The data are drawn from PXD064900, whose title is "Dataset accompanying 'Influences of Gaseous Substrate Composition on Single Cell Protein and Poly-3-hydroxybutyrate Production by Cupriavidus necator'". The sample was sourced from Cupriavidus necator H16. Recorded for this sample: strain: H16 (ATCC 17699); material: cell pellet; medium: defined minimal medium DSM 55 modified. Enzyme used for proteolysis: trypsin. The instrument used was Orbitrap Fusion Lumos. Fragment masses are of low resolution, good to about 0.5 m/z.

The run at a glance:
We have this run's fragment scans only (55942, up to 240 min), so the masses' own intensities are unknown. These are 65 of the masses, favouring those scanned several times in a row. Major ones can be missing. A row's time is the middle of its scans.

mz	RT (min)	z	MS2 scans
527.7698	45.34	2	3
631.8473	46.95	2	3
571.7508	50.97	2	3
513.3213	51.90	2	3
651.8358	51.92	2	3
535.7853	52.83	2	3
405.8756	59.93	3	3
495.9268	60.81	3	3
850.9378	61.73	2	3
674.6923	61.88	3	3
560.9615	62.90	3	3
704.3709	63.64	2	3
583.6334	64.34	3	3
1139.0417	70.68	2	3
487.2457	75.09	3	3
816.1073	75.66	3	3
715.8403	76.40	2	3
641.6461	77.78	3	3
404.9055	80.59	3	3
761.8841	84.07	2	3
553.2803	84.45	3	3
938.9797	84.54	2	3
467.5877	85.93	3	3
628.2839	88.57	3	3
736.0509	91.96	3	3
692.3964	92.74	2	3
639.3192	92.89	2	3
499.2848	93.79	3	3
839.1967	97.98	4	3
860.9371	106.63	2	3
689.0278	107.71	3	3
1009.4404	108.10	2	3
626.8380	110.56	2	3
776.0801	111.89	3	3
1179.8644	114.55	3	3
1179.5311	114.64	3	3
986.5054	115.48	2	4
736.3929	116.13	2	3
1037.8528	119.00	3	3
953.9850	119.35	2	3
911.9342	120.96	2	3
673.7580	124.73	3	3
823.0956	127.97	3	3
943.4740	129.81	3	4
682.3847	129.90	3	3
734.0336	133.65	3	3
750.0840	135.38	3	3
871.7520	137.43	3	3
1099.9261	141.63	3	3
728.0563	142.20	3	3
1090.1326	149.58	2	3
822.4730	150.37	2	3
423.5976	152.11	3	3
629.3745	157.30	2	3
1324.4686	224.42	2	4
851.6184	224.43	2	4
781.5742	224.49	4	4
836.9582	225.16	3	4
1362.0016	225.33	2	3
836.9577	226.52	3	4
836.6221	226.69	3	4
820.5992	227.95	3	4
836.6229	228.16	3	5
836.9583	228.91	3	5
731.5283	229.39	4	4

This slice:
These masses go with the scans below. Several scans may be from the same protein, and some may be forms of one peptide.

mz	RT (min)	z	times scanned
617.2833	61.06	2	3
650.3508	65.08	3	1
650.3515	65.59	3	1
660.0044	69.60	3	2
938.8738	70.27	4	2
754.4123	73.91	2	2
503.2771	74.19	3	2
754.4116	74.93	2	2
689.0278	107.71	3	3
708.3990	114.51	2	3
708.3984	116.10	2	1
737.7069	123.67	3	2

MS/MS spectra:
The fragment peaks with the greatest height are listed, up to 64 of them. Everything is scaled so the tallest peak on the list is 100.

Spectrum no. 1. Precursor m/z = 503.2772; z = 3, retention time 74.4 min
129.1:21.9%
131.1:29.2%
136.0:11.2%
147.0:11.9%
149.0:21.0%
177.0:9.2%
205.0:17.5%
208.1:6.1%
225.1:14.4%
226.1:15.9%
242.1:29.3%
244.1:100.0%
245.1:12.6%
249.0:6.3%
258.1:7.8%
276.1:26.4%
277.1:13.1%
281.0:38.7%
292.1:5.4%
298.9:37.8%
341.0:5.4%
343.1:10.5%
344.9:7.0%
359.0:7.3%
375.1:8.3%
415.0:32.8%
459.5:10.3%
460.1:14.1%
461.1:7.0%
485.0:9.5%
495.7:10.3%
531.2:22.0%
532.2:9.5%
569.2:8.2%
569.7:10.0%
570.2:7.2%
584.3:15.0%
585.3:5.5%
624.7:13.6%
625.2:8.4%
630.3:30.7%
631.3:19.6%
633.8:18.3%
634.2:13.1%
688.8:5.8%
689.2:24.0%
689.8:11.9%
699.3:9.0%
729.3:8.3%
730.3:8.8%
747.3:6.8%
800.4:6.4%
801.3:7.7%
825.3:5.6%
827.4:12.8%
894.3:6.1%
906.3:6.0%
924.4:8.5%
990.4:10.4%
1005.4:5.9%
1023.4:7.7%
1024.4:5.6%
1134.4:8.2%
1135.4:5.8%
Peak identities: 244.1 y2; 242.1 b2; 129.1 y1-H2O; 633.8 y10(2+); 226.1 y2-H2O; 225.1 b2-NH3; 827.4 y7; 147.0 y1; 136.0 Imm-Y; 343.1 y3 or a3; 990.4 y8; 495.7 y8(2+); 569.7 y9(2+); 699.3 y6; 688.8 y11-H2O(2+)
Possible identities:
1. LQEFYKEQVVPK, probability 0.99

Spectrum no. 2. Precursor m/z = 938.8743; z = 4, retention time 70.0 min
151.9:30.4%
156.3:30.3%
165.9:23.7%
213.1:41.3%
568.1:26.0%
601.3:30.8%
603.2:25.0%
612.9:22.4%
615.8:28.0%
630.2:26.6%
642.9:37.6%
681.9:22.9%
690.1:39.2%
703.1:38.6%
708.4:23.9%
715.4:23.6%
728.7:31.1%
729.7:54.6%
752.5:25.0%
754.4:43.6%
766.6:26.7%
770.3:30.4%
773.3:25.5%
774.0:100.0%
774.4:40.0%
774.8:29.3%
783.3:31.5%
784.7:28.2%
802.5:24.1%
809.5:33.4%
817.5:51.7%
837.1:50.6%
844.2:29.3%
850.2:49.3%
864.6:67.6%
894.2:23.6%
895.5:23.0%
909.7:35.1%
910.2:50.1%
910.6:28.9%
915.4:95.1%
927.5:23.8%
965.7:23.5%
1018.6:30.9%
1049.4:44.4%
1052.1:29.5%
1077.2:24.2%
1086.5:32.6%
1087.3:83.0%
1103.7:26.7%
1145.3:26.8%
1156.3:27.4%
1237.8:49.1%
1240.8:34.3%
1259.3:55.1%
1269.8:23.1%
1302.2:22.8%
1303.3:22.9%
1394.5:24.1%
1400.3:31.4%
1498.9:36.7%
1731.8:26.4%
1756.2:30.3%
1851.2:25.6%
Peak identities: 915.4 y7; 1087.3 b9; 1259.3 y11; 817.5 y22(3+); 910.2 y17(2+); 213.1 b2; 774.4 b13(2+); 1052.1 y28(3+); 1156.3 b10-H2O; 766.6 y14(2+); 1103.7 y20(2+); 630.2 y11(2+); 1731.8 y16; 1303.3 b11
Possible identities:
1. IVRDDDEDESEDEEEESAENGTDSAAPEHDDFR, probability 0.90

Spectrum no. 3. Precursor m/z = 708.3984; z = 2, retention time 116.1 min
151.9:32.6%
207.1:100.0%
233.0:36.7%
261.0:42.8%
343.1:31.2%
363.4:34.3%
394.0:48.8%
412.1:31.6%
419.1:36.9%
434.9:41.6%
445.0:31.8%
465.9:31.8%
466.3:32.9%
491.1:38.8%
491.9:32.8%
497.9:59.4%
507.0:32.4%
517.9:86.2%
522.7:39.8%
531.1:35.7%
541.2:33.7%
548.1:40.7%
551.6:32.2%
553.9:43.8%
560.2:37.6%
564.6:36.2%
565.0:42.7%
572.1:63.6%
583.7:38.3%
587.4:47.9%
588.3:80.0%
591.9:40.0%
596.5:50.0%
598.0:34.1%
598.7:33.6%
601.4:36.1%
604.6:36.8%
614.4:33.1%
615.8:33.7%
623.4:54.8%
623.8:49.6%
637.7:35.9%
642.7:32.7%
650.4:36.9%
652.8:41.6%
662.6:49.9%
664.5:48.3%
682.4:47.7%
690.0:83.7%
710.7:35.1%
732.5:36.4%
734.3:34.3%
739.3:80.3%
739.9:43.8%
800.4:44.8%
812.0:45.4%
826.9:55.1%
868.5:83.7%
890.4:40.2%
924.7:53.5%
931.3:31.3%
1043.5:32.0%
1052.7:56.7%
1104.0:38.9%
Peak identities: 207.1 a2; 868.5 y8; 739.3 y7; 1052.7 y10; 682.4 y6; 434.9 y8(2+) or b4; 548.1 b5; 734.3 b7; 1043.5 b10
Possible identities:
1. SFEAIEGPVLVVR, probability 0.99

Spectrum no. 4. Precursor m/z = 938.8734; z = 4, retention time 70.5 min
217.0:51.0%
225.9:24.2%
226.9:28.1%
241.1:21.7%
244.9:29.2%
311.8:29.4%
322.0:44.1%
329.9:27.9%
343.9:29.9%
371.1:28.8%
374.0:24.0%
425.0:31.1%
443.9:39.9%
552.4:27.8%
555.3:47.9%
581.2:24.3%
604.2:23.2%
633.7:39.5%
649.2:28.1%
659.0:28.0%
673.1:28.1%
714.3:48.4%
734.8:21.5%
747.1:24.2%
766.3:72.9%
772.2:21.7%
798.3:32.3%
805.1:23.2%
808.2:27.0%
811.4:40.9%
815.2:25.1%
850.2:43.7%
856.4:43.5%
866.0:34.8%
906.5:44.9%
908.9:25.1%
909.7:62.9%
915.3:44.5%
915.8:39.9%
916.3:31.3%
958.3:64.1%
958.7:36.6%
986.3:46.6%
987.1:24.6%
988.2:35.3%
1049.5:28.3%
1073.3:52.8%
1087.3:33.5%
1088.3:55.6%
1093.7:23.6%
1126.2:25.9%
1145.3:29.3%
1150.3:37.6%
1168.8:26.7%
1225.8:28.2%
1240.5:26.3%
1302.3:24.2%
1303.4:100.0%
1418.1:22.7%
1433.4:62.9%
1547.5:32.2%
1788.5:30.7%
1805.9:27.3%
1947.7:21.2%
The same precursor as scan 2. Recurring here: scan 2's b9, b11, y7 and y14(2+).
Peak identities: 1303.4 b11; 766.3 y14(2+); 958.3 b8; 909.7 y17(2+); 714.3 b6; 986.3 y8; 915.3 y7; 322.0 y2; 866.0 y16(2+); 1087.3 b9; 1547.5 b13; 1225.8 y22(2+); 1168.8 b20(2+); 815.2 a7; 987.1 y8 isotope; 581.2 b5-H2O; 1947.7 y18
Possible identities:
1. IVRDDDEDESEDEEEESAENGTDSAAPEHDDFR, probability 0.90

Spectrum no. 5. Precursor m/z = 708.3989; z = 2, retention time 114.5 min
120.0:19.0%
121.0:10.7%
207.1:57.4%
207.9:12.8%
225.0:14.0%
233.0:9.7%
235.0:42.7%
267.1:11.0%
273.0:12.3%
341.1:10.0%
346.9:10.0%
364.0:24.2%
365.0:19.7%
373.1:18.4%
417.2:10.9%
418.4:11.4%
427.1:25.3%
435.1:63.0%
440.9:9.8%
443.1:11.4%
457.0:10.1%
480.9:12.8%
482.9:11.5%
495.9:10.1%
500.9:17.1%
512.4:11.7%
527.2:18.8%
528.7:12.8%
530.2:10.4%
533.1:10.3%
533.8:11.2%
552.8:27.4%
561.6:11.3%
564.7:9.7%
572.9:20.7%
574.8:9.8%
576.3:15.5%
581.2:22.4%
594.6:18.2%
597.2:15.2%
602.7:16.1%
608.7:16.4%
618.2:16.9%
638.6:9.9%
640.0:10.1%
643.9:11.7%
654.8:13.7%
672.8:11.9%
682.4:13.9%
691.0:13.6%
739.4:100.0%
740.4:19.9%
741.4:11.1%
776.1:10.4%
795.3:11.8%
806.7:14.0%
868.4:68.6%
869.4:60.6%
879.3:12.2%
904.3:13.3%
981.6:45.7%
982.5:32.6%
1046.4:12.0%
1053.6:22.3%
The same precursor as scan 3, but 2 min earlier. Shared peaks include scan 3's y6, y7 and y8.
Peak identities: 739.4 y7; 868.4 y8; 435.1 b4; 207.1 a2; 981.6 y9; 235.0 b2; 982.5 y9 isotope; 364.0 b3; 740.4 y7 isotope; 120.0 Imm-F; 373.1 y3; 682.4 y6; 530.2 b5-H2O
Possible identities:
1. SFEAIEGPVLVVR, probability 0.99

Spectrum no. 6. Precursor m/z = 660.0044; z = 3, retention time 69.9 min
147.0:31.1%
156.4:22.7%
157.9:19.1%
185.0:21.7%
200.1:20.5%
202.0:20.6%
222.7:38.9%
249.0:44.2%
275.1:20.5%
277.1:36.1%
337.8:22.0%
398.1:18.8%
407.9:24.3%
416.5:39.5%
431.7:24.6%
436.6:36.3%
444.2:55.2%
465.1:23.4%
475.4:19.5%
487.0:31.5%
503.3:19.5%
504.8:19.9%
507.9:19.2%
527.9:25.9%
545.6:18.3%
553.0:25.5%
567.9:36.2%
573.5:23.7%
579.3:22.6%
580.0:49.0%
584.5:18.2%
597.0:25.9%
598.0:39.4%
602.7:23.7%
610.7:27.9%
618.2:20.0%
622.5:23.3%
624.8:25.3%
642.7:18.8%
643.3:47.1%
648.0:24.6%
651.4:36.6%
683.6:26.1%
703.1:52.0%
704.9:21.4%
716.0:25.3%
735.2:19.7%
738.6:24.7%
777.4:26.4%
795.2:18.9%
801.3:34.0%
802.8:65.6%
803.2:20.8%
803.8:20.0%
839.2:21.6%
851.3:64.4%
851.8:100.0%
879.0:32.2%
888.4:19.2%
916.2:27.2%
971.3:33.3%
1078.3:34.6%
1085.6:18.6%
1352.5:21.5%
Peak identities: 851.8 y17(2+); 802.8 y16(2+); 444.2 y3; 703.1 y13(2+); 249.0 a2; 222.7 y3(2+); 277.1 b2; 610.7 b13(2+); 602.7 y11(2+); 622.5 y18(3+); 337.8 b7(2+); 545.6 y10(2+)
Possible identities:
1. LYPAGATTNSDAGVTDIRR, probability 0.90

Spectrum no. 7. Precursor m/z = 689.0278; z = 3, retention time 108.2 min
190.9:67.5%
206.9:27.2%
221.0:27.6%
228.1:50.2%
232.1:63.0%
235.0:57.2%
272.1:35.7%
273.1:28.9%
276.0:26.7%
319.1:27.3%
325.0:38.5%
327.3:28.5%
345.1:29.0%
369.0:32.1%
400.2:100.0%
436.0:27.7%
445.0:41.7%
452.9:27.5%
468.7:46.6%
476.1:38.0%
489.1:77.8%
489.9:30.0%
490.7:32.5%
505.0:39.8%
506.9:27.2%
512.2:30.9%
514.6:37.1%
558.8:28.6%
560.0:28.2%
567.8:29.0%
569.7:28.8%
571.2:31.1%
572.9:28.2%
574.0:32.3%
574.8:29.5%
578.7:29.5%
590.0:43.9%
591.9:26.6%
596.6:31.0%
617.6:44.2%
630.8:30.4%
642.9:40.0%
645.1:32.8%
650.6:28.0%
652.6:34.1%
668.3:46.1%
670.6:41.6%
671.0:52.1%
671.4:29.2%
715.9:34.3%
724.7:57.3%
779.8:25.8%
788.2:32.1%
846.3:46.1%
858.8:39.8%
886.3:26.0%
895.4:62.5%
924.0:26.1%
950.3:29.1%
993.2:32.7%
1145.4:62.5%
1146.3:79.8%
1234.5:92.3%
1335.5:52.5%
Peak identities: 1234.5 y11; 489.1 b5; 190.9 a2; 232.1 y2; 895.4 y16(2+); 724.7 y13(2+); 1335.5 y12; 668.3 y12(2+); 617.6 y11(2+); 590.0 y5; 788.2 y7; 345.1 y6(2+); 569.7 y10(2+); 276.0 b3; 924.0 y17(2+); 886.3 y16-H2O(2+); 779.8 y14-H2O(2+)
Possible identities:
1. AFGNVQLTPTTFVVDKDGR, probability 0.99

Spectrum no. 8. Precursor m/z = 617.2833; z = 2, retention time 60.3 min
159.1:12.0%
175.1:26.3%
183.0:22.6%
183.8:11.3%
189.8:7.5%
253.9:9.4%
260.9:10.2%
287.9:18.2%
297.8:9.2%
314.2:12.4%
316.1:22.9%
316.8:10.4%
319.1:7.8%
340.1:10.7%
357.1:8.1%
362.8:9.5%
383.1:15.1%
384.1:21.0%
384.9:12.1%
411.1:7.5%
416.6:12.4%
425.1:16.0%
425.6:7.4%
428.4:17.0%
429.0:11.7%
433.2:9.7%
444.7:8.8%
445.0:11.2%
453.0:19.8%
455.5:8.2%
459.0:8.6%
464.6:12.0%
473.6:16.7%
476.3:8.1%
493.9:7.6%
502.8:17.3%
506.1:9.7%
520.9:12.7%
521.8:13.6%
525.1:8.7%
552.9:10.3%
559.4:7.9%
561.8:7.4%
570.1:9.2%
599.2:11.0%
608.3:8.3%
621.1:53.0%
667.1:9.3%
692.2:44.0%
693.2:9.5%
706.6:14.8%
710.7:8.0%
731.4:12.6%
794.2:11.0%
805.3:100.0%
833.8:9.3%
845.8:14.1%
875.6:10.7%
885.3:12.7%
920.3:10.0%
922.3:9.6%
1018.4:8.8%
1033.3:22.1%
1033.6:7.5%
Peak identities: 805.3 y7; 621.1 y5; 692.2 y6; 175.1 y1; 316.1 b3; 183.0 b2-H2O; 429.0 b4; 552.9 y10(2+); 506.1 y4; 693.2 y6 isotope; 608.3 p-H2O(2+); 1033.6 y9; 411.1 b4-H2O
Possible identities:
1. EADLLADDSER, probability 0.99

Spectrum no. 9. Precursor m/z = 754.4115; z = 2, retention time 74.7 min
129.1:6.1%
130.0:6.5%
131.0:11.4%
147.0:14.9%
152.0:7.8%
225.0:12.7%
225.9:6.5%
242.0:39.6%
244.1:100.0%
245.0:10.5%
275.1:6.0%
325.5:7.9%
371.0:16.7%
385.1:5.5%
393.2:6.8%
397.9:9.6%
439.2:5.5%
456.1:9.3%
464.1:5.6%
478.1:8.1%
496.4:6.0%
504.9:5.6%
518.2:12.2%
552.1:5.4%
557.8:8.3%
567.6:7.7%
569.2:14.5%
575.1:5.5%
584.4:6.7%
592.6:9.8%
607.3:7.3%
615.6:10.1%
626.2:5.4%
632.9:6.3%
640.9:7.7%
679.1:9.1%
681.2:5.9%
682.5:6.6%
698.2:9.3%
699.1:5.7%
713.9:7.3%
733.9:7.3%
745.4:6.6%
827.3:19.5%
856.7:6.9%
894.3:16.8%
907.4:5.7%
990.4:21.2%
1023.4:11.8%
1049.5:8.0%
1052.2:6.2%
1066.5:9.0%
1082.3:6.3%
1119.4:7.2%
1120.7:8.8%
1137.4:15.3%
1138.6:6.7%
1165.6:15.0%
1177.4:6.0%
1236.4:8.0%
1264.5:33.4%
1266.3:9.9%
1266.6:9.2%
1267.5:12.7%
The same neutral mass as scan 1, at another charge and at about the same time. The peaks in common include that scan's b2, y1, y2, y7 and y8.
Peak identities: 244.1 y2; 242.0 b2; 1264.5 b10; 990.4 y8; 827.3 y7; 371.0 b3; 1165.6 b9; 147.0 y1; 569.2 y9(2+); 225.0 b2-NH3; 518.2 b4; 698.2 y11(2+); 1266.6 y10; 1066.5 b8; 1049.5 b8-NH3; 745.4 p-H2O(2+); 130.0 y1-NH3; 129.1 y1-H2O; 681.2 b5
Possible identities:
1. LQEFYKEQVVPK, probability 0.99

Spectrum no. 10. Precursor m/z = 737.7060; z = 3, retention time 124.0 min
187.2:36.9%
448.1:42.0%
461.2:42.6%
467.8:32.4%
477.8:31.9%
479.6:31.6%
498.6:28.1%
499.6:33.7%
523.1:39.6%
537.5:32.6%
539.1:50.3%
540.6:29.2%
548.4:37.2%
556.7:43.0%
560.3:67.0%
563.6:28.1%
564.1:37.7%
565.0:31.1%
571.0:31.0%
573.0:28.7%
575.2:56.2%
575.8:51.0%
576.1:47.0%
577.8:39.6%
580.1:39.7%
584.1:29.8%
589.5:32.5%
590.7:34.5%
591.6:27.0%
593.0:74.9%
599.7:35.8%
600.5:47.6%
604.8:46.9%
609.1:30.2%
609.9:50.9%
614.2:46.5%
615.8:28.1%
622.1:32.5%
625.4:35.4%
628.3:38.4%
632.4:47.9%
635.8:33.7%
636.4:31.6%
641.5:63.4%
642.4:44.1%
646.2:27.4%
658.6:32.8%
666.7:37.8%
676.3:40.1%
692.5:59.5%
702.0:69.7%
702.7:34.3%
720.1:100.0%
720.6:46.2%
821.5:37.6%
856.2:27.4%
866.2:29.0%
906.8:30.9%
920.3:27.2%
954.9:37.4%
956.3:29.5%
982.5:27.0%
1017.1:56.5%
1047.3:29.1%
Peak identities: -
Possible identities: unassigned

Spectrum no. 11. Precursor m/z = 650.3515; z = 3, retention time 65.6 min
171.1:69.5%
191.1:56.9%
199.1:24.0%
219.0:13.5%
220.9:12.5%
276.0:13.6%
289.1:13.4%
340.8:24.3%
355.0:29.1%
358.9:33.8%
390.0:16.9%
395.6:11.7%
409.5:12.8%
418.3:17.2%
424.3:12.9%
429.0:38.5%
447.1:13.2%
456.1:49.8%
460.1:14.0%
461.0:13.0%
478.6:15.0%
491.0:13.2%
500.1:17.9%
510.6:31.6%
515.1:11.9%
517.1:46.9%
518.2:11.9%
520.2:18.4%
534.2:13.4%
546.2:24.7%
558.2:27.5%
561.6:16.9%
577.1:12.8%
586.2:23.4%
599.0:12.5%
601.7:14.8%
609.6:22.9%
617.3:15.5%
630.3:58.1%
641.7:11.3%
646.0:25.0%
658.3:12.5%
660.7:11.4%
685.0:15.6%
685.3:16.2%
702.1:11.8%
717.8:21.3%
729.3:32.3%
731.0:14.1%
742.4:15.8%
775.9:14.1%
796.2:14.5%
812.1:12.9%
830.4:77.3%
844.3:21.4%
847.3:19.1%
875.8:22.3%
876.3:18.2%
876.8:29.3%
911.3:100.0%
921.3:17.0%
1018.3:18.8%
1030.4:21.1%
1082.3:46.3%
Peak identities: 830.4 y7; 171.1 a2; 630.3 y5; 517.1 y4; 729.3 y6; 510.6 b9(2+); 199.1 b2; 875.8 y15(2+); 460.1 b8(2+); 289.1 y2; 518.2 y4 isotope; 660.7 b12(2+)
Possible identities:
1. VVSDKM(ox)DKTVTVLVENR, probability 0.99

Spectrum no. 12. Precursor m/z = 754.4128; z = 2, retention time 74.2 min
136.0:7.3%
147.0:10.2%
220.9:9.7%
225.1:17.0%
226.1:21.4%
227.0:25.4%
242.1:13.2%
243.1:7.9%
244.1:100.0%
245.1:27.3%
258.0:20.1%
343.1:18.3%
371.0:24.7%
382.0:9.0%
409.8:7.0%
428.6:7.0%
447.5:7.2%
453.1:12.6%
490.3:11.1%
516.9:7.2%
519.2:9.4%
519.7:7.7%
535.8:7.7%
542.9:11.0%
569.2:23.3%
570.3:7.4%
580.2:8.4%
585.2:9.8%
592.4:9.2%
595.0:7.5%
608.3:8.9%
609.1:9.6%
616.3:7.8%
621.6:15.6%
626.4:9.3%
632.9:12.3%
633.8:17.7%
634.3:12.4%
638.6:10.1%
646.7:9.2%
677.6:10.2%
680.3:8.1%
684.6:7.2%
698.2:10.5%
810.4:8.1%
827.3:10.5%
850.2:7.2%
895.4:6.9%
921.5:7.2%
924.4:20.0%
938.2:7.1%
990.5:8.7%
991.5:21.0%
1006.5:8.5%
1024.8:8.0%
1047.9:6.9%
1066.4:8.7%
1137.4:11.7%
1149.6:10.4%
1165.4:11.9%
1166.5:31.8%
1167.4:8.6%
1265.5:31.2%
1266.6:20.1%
The same neutral mass as scan 1, in a different charge state and at about the same time. Recurring here: that scan's b2, y1, y2, y7, y8 and y10(2+).
Peak identities: 244.1 y2; 227.0 y2-NH3; 371.0 b3; 569.2 y9(2+); 226.1 y2-H2O; 343.1 y3 or a3; 633.8 y10(2+); 225.1 b2-NH3; 242.1 b2; 632.9 b10(2+); 1165.4 b9; 1137.4 y9; 490.3 a4; 827.3 y7; 147.0 y1; 990.5 y8; 1066.4 b8; 810.4 y7-NH3; 136.0 Imm-Y; 921.5 b7-NH3; 938.2 b7
Possible identities:
1. LQEFYKEQVVPK, probability 0.99

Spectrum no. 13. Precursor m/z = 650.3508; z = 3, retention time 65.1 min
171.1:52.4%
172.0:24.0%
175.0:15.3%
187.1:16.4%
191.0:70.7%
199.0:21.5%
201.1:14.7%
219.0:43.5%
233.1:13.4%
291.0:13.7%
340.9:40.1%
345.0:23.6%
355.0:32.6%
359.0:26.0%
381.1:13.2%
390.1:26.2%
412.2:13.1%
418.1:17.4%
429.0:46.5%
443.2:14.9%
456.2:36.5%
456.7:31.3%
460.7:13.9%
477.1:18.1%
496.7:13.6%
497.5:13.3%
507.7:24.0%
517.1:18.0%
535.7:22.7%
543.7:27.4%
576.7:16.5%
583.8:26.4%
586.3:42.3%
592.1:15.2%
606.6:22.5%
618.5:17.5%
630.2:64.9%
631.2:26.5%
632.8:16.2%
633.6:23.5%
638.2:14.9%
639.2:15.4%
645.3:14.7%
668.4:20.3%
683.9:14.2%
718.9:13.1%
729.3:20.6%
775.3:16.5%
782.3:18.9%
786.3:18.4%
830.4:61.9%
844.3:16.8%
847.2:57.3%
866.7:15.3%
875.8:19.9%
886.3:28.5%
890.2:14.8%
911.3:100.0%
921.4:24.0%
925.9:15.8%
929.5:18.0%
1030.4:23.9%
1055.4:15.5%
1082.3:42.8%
Same precursor as scan 11. Recurring here: that scan's b2, y4, y5, y6, y7 and y15(2+).
Peak identities: 630.2 y5; 830.4 y7; 171.1 a2; 340.9 b9(3+); 631.2 y5 isotope; 1030.4 y9; 199.0 b2; 729.3 y6; 875.8 y15(2+); 517.1 y4; 929.5 y8; 418.1 y3; 775.3 y13(2+); 925.9 y16(2+); 175.0 y1; 460.7 b8(2+)
Possible identities:
1. VVSDKM(ox)DKTVTVLVENR, probability 0.99

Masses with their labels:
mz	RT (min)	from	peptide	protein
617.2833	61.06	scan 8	EADLLADDSER	rpoS
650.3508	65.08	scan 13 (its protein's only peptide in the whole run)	VVSDKM(ox)DKTVTVLVENR	rpsQ (rests on one peptide)
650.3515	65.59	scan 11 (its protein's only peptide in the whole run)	VVSDKM(ox)DKTVTVLVENR	rpsQ (rests on one peptide)
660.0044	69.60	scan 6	LYPAGATTNSDAGVTDIRR	pyrC
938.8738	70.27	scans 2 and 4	IVRDDDEDESEDEEEESAENGTDSAAPEHDDFR	rpoS
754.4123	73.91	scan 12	LQEFYKEQVVPK	rplE
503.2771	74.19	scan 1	LQEFYKEQVVPK	rplE
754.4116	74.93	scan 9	LQEFYKEQVVPK	rplE
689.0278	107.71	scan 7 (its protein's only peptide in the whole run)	AFGNVQLTPTTFVVDKDGR	bcp (rests on one peptide)
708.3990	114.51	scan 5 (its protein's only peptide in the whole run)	SFEAIEGPVLVVR	phaZc (rests on one peptide)
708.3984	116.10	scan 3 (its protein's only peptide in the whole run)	SFEAIEGPVLVVR	phaZc (rests on one peptide)
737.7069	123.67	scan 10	no label	-

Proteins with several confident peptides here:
- Scans 2, 4 and 8: 2 peptides of RNA polymerase sigma factor RpoS (rpoS, Q0K953). These scans cover residues 65-108 of its 392 residues.